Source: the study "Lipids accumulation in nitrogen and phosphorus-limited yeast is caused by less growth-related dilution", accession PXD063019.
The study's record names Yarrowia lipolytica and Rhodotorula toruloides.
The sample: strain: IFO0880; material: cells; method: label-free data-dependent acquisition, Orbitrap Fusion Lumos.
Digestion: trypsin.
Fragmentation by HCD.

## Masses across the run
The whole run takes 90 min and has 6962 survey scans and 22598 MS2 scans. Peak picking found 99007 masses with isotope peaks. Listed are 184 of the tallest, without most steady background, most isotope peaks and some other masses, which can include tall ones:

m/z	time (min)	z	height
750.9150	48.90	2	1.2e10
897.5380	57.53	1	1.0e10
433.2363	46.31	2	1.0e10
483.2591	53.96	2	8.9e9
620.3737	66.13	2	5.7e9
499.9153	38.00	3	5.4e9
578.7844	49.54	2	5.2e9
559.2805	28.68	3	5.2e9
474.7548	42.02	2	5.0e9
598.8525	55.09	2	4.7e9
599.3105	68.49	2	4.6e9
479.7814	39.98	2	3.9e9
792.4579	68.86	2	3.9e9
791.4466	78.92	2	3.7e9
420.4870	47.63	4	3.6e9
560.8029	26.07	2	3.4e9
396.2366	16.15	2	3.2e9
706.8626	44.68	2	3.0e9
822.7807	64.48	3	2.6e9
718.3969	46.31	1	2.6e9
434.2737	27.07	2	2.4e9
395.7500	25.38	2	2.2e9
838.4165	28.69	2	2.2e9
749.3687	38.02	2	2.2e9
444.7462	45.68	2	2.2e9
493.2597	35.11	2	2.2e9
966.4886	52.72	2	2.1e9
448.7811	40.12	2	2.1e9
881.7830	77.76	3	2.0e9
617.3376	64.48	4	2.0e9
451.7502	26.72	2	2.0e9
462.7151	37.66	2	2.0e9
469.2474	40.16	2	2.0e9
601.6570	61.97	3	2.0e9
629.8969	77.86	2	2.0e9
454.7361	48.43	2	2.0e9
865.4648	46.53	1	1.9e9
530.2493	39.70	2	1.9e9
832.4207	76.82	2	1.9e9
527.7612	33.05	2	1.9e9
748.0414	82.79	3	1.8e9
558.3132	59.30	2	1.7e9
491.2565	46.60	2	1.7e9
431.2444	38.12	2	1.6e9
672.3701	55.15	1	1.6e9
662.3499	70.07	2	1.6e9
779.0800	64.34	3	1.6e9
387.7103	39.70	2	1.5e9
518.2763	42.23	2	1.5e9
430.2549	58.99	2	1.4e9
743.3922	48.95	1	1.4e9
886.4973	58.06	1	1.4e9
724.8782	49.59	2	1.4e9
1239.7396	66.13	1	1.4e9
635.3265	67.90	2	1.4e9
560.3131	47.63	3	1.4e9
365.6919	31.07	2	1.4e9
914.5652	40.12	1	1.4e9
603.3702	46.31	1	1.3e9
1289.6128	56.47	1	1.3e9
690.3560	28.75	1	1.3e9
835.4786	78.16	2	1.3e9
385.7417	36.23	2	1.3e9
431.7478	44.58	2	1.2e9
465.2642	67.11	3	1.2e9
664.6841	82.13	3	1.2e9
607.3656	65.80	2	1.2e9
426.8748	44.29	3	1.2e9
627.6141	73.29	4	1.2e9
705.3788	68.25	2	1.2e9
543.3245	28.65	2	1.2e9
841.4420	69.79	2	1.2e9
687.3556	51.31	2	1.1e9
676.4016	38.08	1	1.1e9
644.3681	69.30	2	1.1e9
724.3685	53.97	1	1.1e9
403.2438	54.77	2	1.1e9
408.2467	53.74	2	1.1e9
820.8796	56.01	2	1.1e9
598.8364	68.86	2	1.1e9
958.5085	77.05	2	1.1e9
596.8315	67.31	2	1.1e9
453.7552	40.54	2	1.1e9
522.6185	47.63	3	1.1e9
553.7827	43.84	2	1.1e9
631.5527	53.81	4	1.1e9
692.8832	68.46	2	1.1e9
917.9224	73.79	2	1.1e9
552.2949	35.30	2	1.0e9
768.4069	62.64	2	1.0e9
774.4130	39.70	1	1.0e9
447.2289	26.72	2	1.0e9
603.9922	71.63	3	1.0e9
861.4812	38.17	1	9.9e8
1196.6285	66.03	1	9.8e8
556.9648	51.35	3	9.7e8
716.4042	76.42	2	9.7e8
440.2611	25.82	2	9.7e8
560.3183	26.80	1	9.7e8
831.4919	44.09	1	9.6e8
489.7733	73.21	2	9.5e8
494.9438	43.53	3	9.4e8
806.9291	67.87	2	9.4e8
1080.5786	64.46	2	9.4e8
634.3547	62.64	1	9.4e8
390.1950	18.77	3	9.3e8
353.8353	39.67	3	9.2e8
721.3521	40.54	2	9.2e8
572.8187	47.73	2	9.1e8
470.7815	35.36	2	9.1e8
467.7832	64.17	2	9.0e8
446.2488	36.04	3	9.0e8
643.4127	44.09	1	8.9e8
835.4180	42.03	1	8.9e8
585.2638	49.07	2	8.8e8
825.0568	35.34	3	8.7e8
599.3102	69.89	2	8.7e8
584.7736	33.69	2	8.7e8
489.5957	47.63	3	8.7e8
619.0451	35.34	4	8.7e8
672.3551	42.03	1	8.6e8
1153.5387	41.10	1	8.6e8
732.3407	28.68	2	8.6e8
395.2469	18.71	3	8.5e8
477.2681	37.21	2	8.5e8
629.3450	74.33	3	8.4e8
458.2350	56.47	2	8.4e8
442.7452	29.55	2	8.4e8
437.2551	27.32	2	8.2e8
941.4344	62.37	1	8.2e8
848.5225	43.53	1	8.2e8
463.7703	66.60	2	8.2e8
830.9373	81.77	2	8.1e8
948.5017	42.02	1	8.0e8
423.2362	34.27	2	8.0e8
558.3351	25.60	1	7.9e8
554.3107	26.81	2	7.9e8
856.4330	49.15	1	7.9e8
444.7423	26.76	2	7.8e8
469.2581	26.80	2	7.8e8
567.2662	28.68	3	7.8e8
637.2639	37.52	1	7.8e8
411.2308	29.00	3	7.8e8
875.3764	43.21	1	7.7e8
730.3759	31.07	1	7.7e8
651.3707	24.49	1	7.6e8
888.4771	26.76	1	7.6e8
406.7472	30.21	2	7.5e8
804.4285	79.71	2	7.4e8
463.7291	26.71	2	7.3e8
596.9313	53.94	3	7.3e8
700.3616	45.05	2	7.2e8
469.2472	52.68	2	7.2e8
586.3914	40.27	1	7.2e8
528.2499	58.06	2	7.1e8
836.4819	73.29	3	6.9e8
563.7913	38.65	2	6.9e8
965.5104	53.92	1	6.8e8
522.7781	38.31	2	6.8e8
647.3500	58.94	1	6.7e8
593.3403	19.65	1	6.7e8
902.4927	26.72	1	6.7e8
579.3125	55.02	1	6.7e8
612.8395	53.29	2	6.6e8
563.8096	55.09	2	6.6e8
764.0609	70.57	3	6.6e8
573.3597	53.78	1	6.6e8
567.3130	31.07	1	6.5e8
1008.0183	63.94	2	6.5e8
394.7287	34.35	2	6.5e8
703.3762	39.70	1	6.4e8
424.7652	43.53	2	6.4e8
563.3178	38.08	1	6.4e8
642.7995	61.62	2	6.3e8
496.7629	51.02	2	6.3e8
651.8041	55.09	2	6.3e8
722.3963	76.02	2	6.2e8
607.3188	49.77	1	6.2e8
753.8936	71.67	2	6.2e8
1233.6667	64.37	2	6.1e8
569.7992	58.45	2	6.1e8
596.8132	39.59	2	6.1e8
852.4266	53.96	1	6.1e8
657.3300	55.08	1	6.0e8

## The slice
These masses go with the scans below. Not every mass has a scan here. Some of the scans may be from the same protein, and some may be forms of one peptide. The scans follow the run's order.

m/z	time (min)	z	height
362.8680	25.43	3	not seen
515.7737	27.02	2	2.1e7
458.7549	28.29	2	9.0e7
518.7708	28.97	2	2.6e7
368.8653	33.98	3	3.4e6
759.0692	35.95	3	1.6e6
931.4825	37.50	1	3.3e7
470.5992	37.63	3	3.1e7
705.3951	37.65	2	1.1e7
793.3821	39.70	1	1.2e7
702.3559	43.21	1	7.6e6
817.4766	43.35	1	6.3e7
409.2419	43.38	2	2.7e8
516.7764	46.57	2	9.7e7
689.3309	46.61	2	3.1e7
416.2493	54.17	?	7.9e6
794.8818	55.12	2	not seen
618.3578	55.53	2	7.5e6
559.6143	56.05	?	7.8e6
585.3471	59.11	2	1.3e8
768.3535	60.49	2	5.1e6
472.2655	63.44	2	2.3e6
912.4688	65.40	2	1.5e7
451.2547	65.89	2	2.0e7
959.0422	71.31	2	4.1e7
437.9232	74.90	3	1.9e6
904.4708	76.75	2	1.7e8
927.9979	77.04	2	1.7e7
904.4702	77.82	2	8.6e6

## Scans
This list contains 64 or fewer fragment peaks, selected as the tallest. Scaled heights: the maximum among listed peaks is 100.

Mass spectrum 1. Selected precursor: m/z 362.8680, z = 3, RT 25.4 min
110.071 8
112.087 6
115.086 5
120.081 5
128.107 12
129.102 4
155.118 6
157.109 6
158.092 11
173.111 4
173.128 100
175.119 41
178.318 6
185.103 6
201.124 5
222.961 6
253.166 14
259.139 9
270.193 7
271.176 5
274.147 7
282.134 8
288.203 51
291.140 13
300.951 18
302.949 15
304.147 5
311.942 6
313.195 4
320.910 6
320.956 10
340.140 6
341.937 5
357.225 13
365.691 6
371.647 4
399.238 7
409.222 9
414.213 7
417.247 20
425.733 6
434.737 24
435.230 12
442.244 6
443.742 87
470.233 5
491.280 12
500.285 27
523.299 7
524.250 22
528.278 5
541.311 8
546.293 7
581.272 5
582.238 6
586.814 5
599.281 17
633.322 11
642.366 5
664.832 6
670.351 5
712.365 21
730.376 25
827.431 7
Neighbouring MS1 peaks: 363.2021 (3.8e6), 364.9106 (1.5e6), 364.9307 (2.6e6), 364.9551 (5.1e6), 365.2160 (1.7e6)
Ranked matches: {"SIRPSEELR": "99%"}
What each peak is:
112.087  immonium R-NH3
157.109  y1-H2O
158.092  y1-NH3
173.128  a2
175.119  y1
201.124  b2
270.193  y2-H2O
271.176  y2-NH3
288.203  y2
357.225  b3
365.691  y6 2+
399.238  y3-H2O
417.247  y3
434.737  y7-H2O 2+
435.230  y7-NH3 2+
443.742  y7 2+
491.280  y8-H2O 2+
500.285  y8 2+
523.299  b5-H2O
528.278  y4-H2O
541.311  b5
546.293  y4
633.322  y5
670.351  b6
712.365  y6-H2O
730.376  y6

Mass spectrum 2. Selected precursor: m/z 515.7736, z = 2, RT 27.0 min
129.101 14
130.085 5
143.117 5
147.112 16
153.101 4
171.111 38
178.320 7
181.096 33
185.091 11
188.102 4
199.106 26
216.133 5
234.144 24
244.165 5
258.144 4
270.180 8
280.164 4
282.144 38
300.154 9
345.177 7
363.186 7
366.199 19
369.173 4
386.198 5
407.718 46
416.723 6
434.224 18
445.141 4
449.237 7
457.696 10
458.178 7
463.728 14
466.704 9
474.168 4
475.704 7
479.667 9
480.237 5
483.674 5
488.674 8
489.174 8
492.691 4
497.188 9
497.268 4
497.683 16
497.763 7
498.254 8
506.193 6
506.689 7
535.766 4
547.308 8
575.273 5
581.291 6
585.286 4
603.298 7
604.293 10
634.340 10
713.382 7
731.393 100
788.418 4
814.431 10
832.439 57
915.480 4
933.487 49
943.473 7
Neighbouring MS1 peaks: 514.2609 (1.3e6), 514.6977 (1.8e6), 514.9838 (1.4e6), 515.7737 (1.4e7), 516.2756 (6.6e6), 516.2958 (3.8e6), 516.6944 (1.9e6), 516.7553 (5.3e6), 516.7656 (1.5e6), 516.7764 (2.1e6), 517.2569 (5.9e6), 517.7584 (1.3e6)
Ranked matches: {"PTTPSIAESK": "99%"}
What each peak is:
129.101  y1-H2O
130.085  y1-NH3
147.112  y1
171.111  a2
181.096  b2-H2O
185.091  internal-PS
199.106  b2
216.133  y2-H2O
234.144  y2
282.144  b3-H2O
300.154  b3
345.177  y3-H2O
363.186  y3
366.199  y7 2+
407.718  y8-H2O 2+
416.723  y8 2+
434.224  y4
498.254  internal-PSIAE
547.308  y5
585.286  internal-PSIAES
634.340  y6
713.382  y7-H2O
731.393  y7
814.431  y8-H2O
832.439  y8
915.480  y9-H2O
933.487  y9

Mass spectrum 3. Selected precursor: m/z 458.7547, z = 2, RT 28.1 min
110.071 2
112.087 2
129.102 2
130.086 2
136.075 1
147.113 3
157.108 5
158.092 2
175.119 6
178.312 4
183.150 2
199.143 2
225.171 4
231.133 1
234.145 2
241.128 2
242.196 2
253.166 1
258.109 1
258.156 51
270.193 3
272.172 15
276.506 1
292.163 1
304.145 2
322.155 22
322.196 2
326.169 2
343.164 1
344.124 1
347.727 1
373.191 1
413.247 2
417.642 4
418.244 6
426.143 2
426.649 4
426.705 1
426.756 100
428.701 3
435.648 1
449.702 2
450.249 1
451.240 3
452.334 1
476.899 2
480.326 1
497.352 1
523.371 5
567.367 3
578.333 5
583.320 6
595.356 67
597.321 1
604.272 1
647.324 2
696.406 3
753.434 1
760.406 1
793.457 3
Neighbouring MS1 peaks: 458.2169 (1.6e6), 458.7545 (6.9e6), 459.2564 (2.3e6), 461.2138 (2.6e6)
Ranked matches: {"RLPLDM[Oxidation]R": "95%"}
What each peak is:
112.087  immonium R-NH3
157.108  y1-H2O
158.092  y1-NH3
175.119  y1
242.196  a2
253.166  b2-NH3
258.156  y2-CH4SO
270.193  b2
304.145  y2-H2O
322.155  y2
326.169  internal-PLD
426.756  parent-CH4SO 2+
452.334  a4
480.326  b4
578.333  b5-NH3
583.320  y5-CH4SO
595.356  b5
647.324  y5
696.406  y6-CH4SO
760.406  y6

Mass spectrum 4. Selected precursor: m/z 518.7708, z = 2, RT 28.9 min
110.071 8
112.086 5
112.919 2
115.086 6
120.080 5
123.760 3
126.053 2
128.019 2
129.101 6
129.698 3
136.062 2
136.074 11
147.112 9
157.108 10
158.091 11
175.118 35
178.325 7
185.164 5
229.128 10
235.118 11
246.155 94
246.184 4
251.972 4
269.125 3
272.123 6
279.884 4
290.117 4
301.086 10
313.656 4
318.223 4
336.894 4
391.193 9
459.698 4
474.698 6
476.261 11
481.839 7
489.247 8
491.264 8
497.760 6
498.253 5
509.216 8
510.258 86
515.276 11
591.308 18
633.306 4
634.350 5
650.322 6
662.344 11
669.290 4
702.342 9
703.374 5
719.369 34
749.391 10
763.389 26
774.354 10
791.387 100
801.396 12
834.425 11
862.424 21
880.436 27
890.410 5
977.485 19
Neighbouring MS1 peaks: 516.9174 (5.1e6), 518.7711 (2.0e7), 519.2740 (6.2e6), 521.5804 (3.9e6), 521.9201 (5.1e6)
Ranked matches: {"RMVQFEAR": "99%"}
What each peak is:
112.086  immonium R-NH3
120.080  immonium F
157.108  y1-H2O
158.091  y1-NH3
175.118  y1
229.128  y2-NH3
246.155  y2
498.253  b4-NH3
510.258  parent-NH3 2+
515.276  b4
633.306  y5-NH3
634.350  a5
650.322  y5
662.344  b5
749.391  y6
763.389  a6
774.354  b6-NH3
791.387  b6
834.425  a7
862.424  b7
880.436  y7

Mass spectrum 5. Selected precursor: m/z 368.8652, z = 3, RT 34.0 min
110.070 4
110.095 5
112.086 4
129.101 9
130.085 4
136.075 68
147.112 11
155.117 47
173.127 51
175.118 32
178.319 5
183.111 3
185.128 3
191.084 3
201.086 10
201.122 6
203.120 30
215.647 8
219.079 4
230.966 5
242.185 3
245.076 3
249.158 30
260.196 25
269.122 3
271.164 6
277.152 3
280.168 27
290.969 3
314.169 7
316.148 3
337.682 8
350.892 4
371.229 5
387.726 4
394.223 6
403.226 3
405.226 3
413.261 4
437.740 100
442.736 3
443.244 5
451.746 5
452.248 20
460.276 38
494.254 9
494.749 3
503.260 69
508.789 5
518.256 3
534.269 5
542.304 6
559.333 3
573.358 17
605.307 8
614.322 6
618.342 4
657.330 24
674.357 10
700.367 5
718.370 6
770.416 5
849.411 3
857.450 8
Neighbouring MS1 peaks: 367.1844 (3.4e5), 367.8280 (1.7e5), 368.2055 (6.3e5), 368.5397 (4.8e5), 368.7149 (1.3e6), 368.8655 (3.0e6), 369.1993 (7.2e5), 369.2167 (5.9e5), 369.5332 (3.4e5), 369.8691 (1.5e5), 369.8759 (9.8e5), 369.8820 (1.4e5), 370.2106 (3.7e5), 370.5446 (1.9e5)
Ranked matches: {"VMSIDEVRR": "99%"}
What each peak is:
112.086  immonium R-NH3
173.127  internal-SI-CO
175.118  y1
183.111  internal-SI-H2O
191.084  internal-MS-CO
201.122  internal-SI
203.120  a2
215.647  y3 2+
219.079  internal-MS
245.076  internal-DE
271.164  y4-H2O 2+
280.168  y4 2+
316.148  internal-SID
337.682  y5 2+
394.223  y6 2+
413.261  y3-NH3
437.740  y7 2+
494.254  y8-H2O 2+
494.749  y8-NH3 2+
503.260  y8 2+
542.304  y4-NH3
559.333  y4
657.330  y5-NH3
674.357  y5
770.416  y6-NH3
857.450  y7-NH3

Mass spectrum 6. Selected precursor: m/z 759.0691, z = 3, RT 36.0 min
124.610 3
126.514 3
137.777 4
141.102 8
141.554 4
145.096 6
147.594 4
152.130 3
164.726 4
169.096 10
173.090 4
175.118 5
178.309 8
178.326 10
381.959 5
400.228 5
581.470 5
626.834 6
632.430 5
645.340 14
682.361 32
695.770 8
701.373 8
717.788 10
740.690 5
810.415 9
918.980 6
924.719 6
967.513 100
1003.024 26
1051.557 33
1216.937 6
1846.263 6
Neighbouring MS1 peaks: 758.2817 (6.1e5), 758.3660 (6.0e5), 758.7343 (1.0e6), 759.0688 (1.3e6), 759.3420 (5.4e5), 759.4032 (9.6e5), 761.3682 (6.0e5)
Ranked matches: {"TAPAPASTRQPLSSVQPGQPQR selected as M+1": "90%"}
What each peak is:
141.102  internal-AP-CO
145.096  a2
169.096  internal-AP
173.090  b2
175.118  y1
400.228  y3
682.361  y6
701.373  y20 3+
810.415  y7
918.980  y17 2+
967.513  y18 2+
1003.024  y19 2+
1051.557  y20 2+

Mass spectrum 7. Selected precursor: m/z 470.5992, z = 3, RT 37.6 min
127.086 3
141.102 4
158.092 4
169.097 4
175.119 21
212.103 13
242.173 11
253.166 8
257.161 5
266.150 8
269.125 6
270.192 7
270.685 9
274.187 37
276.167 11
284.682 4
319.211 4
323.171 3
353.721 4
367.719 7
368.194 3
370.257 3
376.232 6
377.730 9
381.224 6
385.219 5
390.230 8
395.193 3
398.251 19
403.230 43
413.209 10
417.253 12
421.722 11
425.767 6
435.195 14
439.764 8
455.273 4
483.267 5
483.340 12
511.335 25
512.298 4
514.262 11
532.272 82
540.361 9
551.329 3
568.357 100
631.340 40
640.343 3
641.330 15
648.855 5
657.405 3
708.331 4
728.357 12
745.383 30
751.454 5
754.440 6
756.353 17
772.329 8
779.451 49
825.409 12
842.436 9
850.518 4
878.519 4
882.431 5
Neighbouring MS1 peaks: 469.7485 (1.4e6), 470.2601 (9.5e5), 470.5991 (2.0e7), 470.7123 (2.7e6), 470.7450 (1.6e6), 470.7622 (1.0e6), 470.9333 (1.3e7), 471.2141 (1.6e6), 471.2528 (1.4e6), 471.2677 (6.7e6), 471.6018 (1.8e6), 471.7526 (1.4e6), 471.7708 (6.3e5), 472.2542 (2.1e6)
Ranked matches: {"LRQLGPNVEEVR": "99%"}
What each peak is:
127.086  b2-NH3 2+
158.092  y1-NH3
175.119  y1
212.103  internal-PN
253.166  b2-NH3
257.161  y2-NH3
269.125  internal-GPN
270.192  b2
274.187  y2
276.167  b5-NH3 2+
284.682  b5 2+
368.194  internal-GPNV
370.257  a3
381.224  b3-NH3
385.219  y3-H2O
390.230  b7 2+
398.251  b3
403.230  y3
413.209  y7-NH3 2+
421.722  y7 2+
439.764  b8 2+
455.273  internal-RQLG
483.340  a4
511.335  b4
514.262  y4-H2O
532.272  y4
540.361  a5
551.329  b5-NH3
568.357  b5
631.340  y5
640.343  y11-NH3 2+
648.855  y11 2+
728.357  y6-NH3
745.383  y6
751.454  a7
779.451  b7
825.409  y7-NH3
842.436  y7
878.519  b8
882.431  y8-NH3

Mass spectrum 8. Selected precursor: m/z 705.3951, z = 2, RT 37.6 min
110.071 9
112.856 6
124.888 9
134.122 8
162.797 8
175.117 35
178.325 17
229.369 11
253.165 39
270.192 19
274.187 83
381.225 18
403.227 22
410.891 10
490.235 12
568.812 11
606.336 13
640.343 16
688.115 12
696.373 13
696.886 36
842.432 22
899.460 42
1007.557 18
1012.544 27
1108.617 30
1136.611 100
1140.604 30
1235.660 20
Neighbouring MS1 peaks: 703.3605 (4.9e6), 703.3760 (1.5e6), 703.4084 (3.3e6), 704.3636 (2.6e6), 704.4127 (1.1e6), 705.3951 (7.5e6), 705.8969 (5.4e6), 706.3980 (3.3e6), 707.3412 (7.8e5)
Same neutral mass as scan 7, in a different charge state and at about the same time. Recurring here: that scan's b2, y1, y2, y3 and y7.
Ranked matches: {"LRQLGPNVEEVR": "99%"}
What each peak is:
175.117  y1
253.165  b2-NH3
270.192  b2
274.187  y2
381.225  b3-NH3
403.227  y3
568.812  b10 2+
640.343  y11-NH3 2+
696.886  parent-NH3 2+
842.432  y7
899.460  y8
1007.557  b9
1012.544  y9
1136.611  b10
1140.604  y10
1235.660  b11

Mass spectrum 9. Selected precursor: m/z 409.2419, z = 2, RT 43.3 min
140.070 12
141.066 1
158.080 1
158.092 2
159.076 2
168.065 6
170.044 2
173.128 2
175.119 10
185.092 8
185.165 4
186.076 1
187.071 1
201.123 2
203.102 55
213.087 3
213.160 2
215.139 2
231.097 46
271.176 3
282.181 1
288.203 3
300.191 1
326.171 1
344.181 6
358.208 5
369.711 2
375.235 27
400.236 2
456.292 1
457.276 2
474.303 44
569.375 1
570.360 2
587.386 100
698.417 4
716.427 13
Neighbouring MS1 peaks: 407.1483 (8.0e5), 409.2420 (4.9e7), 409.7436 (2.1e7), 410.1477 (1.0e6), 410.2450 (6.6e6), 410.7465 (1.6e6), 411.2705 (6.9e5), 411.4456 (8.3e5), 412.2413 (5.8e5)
Ranked matches: {"TELVSLR": "99%"}
What each peak is:
158.092  y1-NH3
173.128  internal-SL-CO
175.119  y1
185.165  internal-LV-CO
201.123  internal-SL
203.102  a2
213.087  b2-H2O
213.160  internal-LV
231.097  b2
271.176  y2-NH3
282.181  internal-LVS-H2O
288.203  y2
300.191  internal-LVS
326.171  b3-H2O
344.181  b3
358.208  y3-NH3
375.235  y3
400.236  parent-H2O 2+
456.292  y4-H2O
457.276  y4-NH3
474.303  y4
569.375  y5-H2O
570.360  y5-NH3
587.386  y5
698.417  y6-H2O
716.427  y6

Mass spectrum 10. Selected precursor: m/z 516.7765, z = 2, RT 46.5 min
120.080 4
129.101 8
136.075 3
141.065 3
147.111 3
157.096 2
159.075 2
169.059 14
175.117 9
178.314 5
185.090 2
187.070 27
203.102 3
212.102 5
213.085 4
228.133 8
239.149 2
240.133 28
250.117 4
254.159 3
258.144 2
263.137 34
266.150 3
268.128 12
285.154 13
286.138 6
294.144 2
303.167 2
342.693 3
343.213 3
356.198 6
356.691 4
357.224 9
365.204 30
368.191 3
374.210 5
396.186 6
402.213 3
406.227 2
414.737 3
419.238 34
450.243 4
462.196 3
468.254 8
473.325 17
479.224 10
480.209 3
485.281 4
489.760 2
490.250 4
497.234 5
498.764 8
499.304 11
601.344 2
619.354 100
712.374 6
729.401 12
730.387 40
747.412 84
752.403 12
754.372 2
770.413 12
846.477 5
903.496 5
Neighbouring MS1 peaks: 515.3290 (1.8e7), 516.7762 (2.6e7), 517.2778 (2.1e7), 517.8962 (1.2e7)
Ranked matches: {"EGVQTVRPF": "99%"}
What each peak is:
120.080  immonium F
129.101  internal-GV-CO
157.096  internal-GV
159.075  a2
169.059  b2-H2O
187.070  b2
228.133  internal-VQ
254.159  internal-RP
258.144  a3
263.137  y2
268.128  b3-H2O
285.154  internal-GVQ
286.138  b3
357.224  internal-TVR
365.204  y6-H2O 2+
374.210  y6 2+
396.186  b4-H2O
402.213  y3-NH3
414.737  y7-H2O 2+
419.238  y3
485.281  internal-QTVR
497.234  b5-H2O
601.344  y5-H2O
619.354  y5
729.401  y6-H2O
730.387  y6-NH3
747.412  y6
752.403  b7-H2O
770.413  b7
846.477  y7
903.496  y8

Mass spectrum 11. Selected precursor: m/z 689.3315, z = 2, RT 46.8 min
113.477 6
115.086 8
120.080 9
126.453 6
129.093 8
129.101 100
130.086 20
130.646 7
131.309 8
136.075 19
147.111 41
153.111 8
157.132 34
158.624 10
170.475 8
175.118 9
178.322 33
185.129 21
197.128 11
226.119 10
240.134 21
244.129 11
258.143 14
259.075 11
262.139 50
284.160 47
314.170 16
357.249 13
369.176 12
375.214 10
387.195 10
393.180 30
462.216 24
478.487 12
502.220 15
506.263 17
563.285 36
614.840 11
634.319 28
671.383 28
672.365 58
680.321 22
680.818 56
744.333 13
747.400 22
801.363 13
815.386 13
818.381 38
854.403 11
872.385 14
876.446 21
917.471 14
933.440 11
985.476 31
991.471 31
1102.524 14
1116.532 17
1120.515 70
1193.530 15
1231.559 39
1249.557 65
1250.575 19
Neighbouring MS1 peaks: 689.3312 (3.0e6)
Ranked matches: {"KEEDELAGLMDK": "99%"}
What each peak is:
129.101  y1-H2O
130.086  y1-NH3
147.111  y1
157.132  internal-LA-CO
185.129  internal-LA
240.134  b2-H2O
244.129  y2-H2O
258.143  b2
262.139  y2
314.170  internal-ELA
369.176  b3-H2O
387.195  b3
393.180  y3
502.220  b4
506.263  y4
563.285  y5
634.319  y6
680.321  parent-H2O 2+
680.818  parent-NH3 2+
744.333  b6
747.400  y7
815.386  b7
854.403  b8-H2O
872.385  b8
876.446  y8
985.476  b9
991.471  y9
1102.524  y10-H2O
1116.532  b10
1120.515  y10
1231.559  b11
1249.557  y11

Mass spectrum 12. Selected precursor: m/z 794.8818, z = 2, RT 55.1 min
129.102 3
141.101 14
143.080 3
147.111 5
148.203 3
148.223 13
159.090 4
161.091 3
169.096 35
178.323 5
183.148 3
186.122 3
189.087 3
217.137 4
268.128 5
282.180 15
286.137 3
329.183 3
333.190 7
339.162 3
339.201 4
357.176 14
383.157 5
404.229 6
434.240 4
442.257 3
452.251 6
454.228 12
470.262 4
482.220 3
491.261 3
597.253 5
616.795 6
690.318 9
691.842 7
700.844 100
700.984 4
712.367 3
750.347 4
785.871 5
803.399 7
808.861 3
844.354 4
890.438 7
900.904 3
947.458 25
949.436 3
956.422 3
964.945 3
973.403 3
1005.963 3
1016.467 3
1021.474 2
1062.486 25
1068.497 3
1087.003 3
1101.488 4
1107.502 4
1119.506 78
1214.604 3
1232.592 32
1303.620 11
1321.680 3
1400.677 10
Ranked matches: {"STPALGN[Deamidated]GSLGNDAWK": "99%"}
What each peak is:
129.102  y1-H2O
141.101  internal-PA-CO
147.111  y1
159.090  immonium W
161.091  a2
169.096  internal-PA
189.087  b2
268.128  b3-H2O
282.180  internal-PAL
286.137  b3
329.183  a4
333.190  y2
339.162  b4-H2O
339.201  internal-PALG
357.176  b4
404.229  y3
452.251  b5-H2O
454.228  internal-PALGN[Deamidated]
470.262  b5
616.795  y12 2+
690.318  y6
691.842  y14-H2O 2+
700.844  y14 2+
785.871  parent-H2O 2+
803.399  y7
890.438  y8
947.458  y9
1062.486  y10
1101.488  y11-H2O
1119.506  y11
1232.592  y12
1303.620  y13
1400.677  y14

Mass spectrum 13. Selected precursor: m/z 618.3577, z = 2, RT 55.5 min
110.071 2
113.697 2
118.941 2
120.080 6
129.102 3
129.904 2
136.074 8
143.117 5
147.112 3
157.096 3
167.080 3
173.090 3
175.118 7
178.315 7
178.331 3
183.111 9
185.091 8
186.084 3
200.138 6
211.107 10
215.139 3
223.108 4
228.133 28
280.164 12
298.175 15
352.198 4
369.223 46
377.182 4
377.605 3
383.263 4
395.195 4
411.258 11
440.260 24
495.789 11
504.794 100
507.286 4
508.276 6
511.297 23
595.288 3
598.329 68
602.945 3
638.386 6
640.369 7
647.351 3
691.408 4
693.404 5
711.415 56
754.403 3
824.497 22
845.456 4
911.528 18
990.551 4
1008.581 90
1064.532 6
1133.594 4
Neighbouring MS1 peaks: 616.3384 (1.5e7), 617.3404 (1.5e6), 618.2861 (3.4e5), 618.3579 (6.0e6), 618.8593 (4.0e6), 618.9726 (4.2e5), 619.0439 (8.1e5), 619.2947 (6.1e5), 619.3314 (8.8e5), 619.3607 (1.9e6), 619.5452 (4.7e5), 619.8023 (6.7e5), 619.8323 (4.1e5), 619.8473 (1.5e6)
Ranked matches: {"LNPSLLSAAPPR": "99%"}
What each peak is:
157.096  internal-PS-CO
167.080  internal-PS-H2O
175.118  y1
185.091  internal-PS
200.138  a2
211.107  b2-NH3
228.133  b2
280.164  internal-PSL-H2O
298.175  internal-PSL
352.198  y3-NH3
369.223  y3
395.195  b4-NH3
411.258  internal-PSLL
440.260  y4
495.789  y10-H2O 2+
504.794  y10 2+
507.286  b5-H2O
508.276  b5-NH3
511.297  y5
598.329  y6
638.386  b6
693.404  y7-H2O
711.415  y7
824.497  y8
911.528  y9
1008.581  y10

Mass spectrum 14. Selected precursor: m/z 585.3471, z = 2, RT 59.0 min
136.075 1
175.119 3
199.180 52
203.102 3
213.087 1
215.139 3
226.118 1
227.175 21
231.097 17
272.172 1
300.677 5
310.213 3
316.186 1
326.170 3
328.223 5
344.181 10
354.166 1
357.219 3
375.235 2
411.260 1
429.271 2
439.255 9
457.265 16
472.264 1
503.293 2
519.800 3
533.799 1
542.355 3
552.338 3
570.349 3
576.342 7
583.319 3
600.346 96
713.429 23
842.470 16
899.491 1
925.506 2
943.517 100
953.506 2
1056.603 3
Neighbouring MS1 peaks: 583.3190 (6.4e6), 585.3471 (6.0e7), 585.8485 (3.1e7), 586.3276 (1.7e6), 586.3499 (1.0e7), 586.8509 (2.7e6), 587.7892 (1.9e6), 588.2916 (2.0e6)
Ranked matches: {"LITEIPQSLR": "99%"}
What each peak is:
175.119  y1
199.180  a2
203.102  internal-TE-CO
213.087  internal-TE-H2O
215.139  internal-IT
226.118  internal-PQ
227.175  b2
231.097  internal-TE
300.677  y5 2+
310.213  b3-H2O
326.170  internal-ITE-H2O
328.223  b3
344.181  internal-ITE
357.219  y6 2+
375.235  y3
429.271  a4
439.255  b4-H2O
457.265  b4
472.264  y8 2+
503.293  y4
519.800  y9-H2O 2+
542.355  a5
552.338  b5-H2O
570.349  b5
576.342  parent-H2O 2+
583.319  y5-NH3
600.346  y5
713.429  y6
842.470  y7
925.506  y8-H2O
943.517  y8
1056.603  y9

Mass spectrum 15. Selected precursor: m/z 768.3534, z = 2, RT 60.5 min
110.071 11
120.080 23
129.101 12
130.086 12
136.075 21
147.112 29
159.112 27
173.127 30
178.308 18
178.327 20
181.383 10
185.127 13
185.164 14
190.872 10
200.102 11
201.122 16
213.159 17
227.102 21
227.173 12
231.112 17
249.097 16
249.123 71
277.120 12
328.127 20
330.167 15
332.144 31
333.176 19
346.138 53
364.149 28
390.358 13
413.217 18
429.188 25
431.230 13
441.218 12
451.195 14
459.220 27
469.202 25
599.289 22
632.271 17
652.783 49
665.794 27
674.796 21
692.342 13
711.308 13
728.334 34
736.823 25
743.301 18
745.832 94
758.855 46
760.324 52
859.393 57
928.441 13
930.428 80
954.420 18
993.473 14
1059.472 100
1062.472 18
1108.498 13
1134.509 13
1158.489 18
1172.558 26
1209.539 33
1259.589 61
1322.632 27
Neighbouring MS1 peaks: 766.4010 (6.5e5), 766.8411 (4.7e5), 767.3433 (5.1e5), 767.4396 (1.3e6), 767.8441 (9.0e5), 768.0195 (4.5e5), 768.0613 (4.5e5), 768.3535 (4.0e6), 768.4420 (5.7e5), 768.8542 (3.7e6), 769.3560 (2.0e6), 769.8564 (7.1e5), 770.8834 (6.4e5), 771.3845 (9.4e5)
Ranked matches: {"EFSIEAVQYHPES": "99%"}
What each peak is:
110.071  immonium H
120.080  immonium F
136.075  immonium Y
173.127  internal-SI-CO
201.122  internal-SI
227.102  internal-PE
249.123  a2
277.120  b2
330.167  internal-SIE
332.144  y3
346.138  b3-H2O
364.149  b3
429.188  internal-QYH
451.195  y4-H2O
459.220  b4-H2O
469.202  y4
632.271  y5
743.301  y6-NH3
760.324  y6
859.393  y7
930.428  y8
1059.472  y9
1172.558  y10
1259.589  y11

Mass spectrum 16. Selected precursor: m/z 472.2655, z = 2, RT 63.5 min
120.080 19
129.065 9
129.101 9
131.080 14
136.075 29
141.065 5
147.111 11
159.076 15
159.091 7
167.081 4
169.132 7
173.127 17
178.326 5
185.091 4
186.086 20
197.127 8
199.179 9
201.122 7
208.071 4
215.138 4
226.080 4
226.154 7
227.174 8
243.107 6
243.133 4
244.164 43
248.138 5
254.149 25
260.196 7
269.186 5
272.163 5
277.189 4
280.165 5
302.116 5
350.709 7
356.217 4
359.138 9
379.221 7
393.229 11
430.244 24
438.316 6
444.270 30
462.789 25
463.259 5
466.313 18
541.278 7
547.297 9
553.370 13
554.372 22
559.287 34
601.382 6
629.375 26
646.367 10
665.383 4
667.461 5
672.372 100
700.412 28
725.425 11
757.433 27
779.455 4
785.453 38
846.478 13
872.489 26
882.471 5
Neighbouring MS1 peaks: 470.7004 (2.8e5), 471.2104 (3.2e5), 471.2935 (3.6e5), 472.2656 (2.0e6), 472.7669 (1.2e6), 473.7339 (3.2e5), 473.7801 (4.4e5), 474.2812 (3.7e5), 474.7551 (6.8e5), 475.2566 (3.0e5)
Ranked matches: {"ASILEWPK": "99%"}
What each peak is:
129.101  y1-H2O
131.080  a2
141.065  b2-H2O
147.111  y1
159.076  b2
159.091  immonium W
173.127  internal-SI-CO
199.179  internal-IL-CO
201.122  internal-SI
215.138  internal-LE-CO
226.154  y2-H2O
227.174  internal-IL
243.133  internal-LE
244.164  y2
254.149  b3-H2O
272.163  b3
356.217  internal-ILE
393.229  y6 2+
430.244  y3
463.259  parent-H2O 2+
541.278  y4-H2O
559.287  y4
672.372  y5
785.453  y6
872.489  y7

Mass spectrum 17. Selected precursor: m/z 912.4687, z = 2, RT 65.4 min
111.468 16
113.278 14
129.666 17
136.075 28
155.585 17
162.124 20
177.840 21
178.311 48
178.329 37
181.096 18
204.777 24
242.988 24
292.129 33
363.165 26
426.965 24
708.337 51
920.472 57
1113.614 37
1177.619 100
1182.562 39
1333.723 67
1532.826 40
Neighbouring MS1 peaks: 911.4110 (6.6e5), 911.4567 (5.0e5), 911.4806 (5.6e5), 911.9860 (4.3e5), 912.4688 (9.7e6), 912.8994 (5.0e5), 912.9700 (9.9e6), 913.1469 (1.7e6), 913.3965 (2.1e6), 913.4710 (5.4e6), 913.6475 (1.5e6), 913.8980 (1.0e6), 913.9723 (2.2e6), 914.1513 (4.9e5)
Ranked matches: {"YQAQGVSAVLVGESLM[Oxidation]R": "90%"}
What each peak is:
136.075  immonium Y
292.129  b2
363.165  b3
708.337  y6
920.472  y8
1177.619  y11
1333.723  y13
1532.826  y15

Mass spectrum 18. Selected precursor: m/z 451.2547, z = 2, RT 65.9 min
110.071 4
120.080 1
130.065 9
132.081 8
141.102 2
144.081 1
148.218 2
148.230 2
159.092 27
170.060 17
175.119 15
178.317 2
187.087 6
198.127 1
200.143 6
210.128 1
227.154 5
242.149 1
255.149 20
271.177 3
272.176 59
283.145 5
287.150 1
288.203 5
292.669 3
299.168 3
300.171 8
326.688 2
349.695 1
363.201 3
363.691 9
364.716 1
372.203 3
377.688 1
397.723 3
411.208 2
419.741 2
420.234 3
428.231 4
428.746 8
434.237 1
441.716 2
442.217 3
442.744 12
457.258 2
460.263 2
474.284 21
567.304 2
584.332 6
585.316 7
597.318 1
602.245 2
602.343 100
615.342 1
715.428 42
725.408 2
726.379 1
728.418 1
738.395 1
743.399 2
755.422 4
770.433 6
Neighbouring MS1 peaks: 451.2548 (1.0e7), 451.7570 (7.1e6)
Ranked matches: no reliable match

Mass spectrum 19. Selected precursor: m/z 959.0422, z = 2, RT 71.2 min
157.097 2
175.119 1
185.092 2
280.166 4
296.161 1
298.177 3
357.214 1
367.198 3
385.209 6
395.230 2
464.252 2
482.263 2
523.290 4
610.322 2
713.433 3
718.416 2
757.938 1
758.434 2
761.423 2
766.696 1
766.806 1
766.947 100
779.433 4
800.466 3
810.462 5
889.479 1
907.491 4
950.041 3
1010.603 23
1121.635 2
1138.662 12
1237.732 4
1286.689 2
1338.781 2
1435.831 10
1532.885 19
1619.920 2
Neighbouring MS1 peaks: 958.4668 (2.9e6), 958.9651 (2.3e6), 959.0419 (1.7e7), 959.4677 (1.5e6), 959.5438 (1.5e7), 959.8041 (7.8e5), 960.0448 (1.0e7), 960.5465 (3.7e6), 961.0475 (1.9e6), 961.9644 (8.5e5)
Ranked matches: {"SPLSPPTVQPISPSVAAIR": "99%"}
What each peak is:
157.097  a2
175.119  y1
185.092  b2
280.166  b3-H2O
296.161  internal-PPT
298.177  b3
357.214  a4
367.198  b4-H2O
385.209  b4
395.230  internal-PLSP
464.252  b5-H2O
482.263  b5
523.290  internal-PPTVQ
713.433  y7
718.416  y14 2+
757.938  y15-H2O 2+
758.434  y15-NH3 2+
761.423  b8-H2O
766.947  y15 2+
779.433  b8
800.466  y8
810.462  y16 2+
889.479  b9-H2O
907.491  b9
950.041  parent-H2O 2+
1010.603  y10
1121.635  y11-NH3
1138.662  y11
1237.732  y12
1338.781  y13
1435.831  y14
1532.885  y15
1619.920  y16

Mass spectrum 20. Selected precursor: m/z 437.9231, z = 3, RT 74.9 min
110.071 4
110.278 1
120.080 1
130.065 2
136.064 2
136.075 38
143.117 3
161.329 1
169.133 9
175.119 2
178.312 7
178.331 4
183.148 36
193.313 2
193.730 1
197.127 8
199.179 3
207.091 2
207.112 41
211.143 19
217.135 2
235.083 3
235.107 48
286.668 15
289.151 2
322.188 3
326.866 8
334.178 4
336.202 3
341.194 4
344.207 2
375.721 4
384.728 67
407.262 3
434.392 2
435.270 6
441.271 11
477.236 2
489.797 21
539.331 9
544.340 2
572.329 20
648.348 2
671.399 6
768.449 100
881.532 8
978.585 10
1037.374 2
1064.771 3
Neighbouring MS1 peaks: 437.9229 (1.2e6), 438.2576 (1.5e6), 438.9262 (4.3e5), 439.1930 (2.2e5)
Ranked matches: {"YAVPLPVHIFR": "99%"}
What each peak is:
110.071  immonium H
120.080  immonium F
136.075  immonium Y
169.133  internal-VP-CO
175.119  y1
183.148  internal-PL-CO
197.127  internal-VP
207.112  a2
211.143  internal-PL
235.107  b2
286.668  y4 2+
322.188  y2
326.866  y8 3+
334.178  b3
336.202  y5 2+
384.728  y6 2+
407.262  internal-VPLP
435.270  y3
441.271  y7 2+
489.797  y8 2+
539.331  y9 2+
572.329  y4
671.399  y5
768.449  y6
881.532  y7
978.585  y8

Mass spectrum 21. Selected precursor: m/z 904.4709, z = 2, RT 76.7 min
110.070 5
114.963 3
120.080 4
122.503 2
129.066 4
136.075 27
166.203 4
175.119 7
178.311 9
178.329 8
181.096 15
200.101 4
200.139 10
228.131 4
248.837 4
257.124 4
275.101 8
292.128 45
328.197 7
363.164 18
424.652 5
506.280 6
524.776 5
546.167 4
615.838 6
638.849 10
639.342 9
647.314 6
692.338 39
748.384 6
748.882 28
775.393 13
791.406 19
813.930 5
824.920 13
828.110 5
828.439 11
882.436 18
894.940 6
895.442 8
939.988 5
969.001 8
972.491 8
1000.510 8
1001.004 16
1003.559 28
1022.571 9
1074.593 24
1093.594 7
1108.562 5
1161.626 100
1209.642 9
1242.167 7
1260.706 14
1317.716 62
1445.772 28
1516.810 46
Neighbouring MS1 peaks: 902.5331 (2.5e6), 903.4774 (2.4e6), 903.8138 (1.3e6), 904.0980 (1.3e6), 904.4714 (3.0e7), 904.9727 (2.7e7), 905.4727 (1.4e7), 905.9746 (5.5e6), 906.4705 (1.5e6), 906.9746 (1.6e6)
Relative to scan 17, the neutral mass is about 16.00 Da lighter. Recurring here: scan 17's b2 and b3. Moved by the same mass: scan 17's y6 to 692.338, y11 to 1161.626, y13 to 1317.716, y15 to 1516.810.
Ranked matches: {"YQAQGVSAVLVGESLMR": "99%"}
What each peak is:
136.075  immonium Y
175.119  y1
200.101  internal-QA
257.124  internal-AQG
275.101  b2-NH3
292.128  b2
363.164  b3
647.314  b6
692.338  y6
791.406  y7
813.930  y16-H2O 2+
1000.510  b10-NH3
1003.559  y9
1074.593  y10
1161.626  y11
1317.716  y13
1445.772  y14
1516.810  y15

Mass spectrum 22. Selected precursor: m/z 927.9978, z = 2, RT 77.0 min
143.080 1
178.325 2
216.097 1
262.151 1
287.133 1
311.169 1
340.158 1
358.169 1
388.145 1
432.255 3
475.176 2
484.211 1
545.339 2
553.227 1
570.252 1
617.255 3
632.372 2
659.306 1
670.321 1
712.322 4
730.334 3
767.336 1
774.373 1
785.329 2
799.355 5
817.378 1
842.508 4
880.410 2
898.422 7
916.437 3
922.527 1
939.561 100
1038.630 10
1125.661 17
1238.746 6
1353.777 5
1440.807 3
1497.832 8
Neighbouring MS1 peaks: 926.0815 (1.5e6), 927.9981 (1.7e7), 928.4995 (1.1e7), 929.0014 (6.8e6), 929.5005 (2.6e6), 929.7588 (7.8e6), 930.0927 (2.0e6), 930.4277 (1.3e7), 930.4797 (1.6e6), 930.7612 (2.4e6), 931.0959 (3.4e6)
Ranked matches: {"AASQGSDLSVPPLSLGLSR": "99%"}
What each peak is:
143.080  b2
216.097  internal-SQ
262.151  y2
287.133  internal-ASQ
340.158  b4-H2O
358.169  b4
388.145  internal-QGSD
432.255  y4
484.211  b6-H2O
545.339  y5
617.255  b7
632.372  y6
712.322  b8-H2O
730.334  b8
799.355  b9-H2O
842.508  y8
898.422  b10-H2O
916.437  b10
922.527  y9-NH3
939.561  y9
1038.630  y10
1125.661  y11
1238.746  y12
1353.777  y13
1440.807  y14
1497.832  y15

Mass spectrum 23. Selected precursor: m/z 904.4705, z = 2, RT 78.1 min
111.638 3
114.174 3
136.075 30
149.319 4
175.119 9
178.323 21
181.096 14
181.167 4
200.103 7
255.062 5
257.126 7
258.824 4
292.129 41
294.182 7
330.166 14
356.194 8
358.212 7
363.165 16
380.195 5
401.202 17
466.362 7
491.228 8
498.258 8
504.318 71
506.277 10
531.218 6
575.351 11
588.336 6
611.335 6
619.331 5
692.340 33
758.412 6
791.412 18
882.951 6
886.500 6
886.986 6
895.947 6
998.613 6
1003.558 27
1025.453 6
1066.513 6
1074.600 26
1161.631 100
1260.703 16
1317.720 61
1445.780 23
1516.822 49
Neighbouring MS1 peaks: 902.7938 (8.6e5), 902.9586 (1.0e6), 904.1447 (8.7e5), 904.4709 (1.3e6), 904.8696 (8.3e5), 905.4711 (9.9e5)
Same precursor as scan 21. Recurring here: scan 21's y6, y7, y9, y10, y11, y13, y14 and y15.
Ranked matches: {"YQAQGVSAVLVGESLMR": "99%"}
What each peak is:
136.075  immonium Y
175.119  y1
200.103  internal-QA
257.126  internal-AQG
292.129  b2
330.166  internal-ESL
356.194  internal-AQGV
363.165  b3
491.228  b4
506.277  y4
531.218  b5-NH3
692.340  y6
791.412  y7
895.947  parent-NH3 2+
1003.558  y9
1074.600  y10
1161.631  y11
1260.703  y12
1317.720  y13
1445.780  y14
1516.822  y15

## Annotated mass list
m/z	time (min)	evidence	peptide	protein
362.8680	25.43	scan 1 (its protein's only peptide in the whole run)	SIRPSEELR	BY PROTMAP: gi|472581917|gb|EMS19625.1| cell division control protein Cdc45 [Rhodosporidium toruloides NP11] gi|647394962|emb|CDR36198.1| RHTO0S01e16402g1_1 [Rhodosporidium toruloides] (A0A0K3C5E7) (rests on one peptide)
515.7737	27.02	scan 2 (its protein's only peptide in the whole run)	PTTPSIAESK	NAD(P)-binding protein (A0A2T0A9T5) (rests on one peptide)
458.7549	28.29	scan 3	RLPLDM[Oxidation]R	BY PROTMAP: gi|342321156|gb|EGU13091.1| putative Ribosomal protein L35 [Rhodotorula glutinis ATCC 204091] (A0A0K3CKP0)
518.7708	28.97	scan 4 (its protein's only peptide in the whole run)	RMVQFEAR	RHTO0S05e02938g1_1 (A0A061ATB4) (rests on one peptide)
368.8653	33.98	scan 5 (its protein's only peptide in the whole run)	VMSIDEVRR	Spindle assembly checkpoint component MAD1 (A0A0K3CC21) (rests on one peptide)
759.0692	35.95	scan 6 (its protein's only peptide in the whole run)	TAPAPASTRQPLSSVQPGQPQR selected as M+1	Serine/threonine-protein kinase (A0A0K3C6A6) (rests on one peptide)
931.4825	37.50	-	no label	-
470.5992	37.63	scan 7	LRQLGPNVEEVR	BY PROTMAP: gi|342320572|gb|EGU12512.1| putative Ran GTPase activator [Rhodotorula glutinis ATCC 204091] (A0A0K3CDJ9)
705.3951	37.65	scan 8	LRQLGPNVEEVR	BY PROTMAP: gi|342320572|gb|EGU12512.1| putative Ran GTPase activator [Rhodotorula glutinis ATCC 204091] (A0A0K3CDJ9)
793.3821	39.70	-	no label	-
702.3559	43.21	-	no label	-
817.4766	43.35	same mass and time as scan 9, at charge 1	TELVSLR	BY PROTMAP: gi|342321156|gb|EGU13091.1| putative Ribosomal protein L35 [Rhodotorula glutinis ATCC 204091] (A0A0K3CKP0)
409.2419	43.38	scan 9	TELVSLR	BY PROTMAP: gi|342321156|gb|EGU13091.1| putative Ribosomal protein L35 [Rhodotorula glutinis ATCC 204091] (A0A0K3CKP0)
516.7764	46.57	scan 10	EGVQTVRPF	Anthranilate synthase component 2 (A0A0K3CH60)
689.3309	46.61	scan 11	KEEDELAGLMDK	BY PROTMAP: gi|342320572|gb|EGU12512.1| putative Ran GTPase activator [Rhodotorula glutinis ATCC 204091] (A0A0K3CDJ9)
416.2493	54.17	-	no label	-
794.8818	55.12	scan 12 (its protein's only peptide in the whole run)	STPALGN[Deamidated]GSLGNDAWK	BY PROTMAP: gi|472587295|gb|EMS24794.1| cold-shock DNA-binding domain containing protein [Rhodosporidium toruloides NP11] gi|647401222|emb|CDR47306.1| RHTO0S14e01992g1_1 [Rhodosporidium toruloides] (A0A0K3CA77) (rests on one peptide)
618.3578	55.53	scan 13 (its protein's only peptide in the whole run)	LNPSLLSAAPPR	Proteophosphoglycan ppg4 (A0A2T0ABL5) (rests on one peptide)
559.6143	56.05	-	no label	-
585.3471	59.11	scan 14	LITEIPQSLR	BY PROTMAP: gi|342320572|gb|EGU12512.1| putative Ran GTPase activator [Rhodotorula glutinis ATCC 204091] (A0A0K3CDJ9)
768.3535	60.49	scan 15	EFSIEAVQYHPES	Anthranilate synthase component 2 (A0A0K3CH60)
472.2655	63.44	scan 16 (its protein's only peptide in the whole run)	ASILEWPK	NEDD8-activating enzyme E1 catalytic subunit (A0A061AMI0) (rests on one peptide)
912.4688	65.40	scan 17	YQAQGVSAVLVGESLM[Oxidation]R	Anthranilate synthase component 2 (A0A0K3CH60)
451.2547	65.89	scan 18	no label	-
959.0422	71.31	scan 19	SPLSPPTVQPISPSVAAIR	Proteophosphoglycan ppg4 (A0A2T0A1C1)
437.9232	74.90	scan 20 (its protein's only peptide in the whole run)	YAVPLPVHIFR	SNF2 family DNA-dependent ATPase (A0A2T0ABB4) (rests on one peptide)
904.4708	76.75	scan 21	YQAQGVSAVLVGESLMR	Anthranilate synthase component 2 (A0A0K3CH60)
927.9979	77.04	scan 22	AASQGSDLSVPPLSLGLSR	Proteophosphoglycan ppg4 (A0A2T0A1C1)
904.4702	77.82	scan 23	YQAQGVSAVLVGESLMR	Anthranilate synthase component 2 (A0A0K3CH60)

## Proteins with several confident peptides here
- Scans 3 and 9: 2 peptides of BY PROTMAP: gi|342321156|gb|EGU13091.1| putative Ribosomal protein L35 [Rhodotorula glutinis ATCC 204091] (FGENESH: predicted gene_12.250, A0A0K3CKP0). These scans cover residues 29-35 and 192-198 of its 237 residues.
- Scans 7, 8, 11 and 14: 3 peptides of BY PROTMAP: gi|342320572|gb|EGU12512.1| putative Ran GTPase activator [Rhodotorula glutinis ATCC 204091] (FGENESH: predicted gene_7.25, A0A0K3CDJ9). These scans cover residues 25-36, 73-82 and 389-400 of its 404 residues.
- Scans 10, 15, 17, 21 and 23: 3 peptides of Anthranilate synthase component 2 (FGENESH: predicted gene_9.261, A0A0K3CH60). These scans cover residues 197-209, 517-533 and 804-812 of its 841 residues.
- Scans 19 and 22: 2 peptides of Proteophosphoglycan ppg4 (AAT19DRAFT_9921, A0A2T0A1C1). These scans cover residues 762-780 and 1268-1286 of its 2142 residues.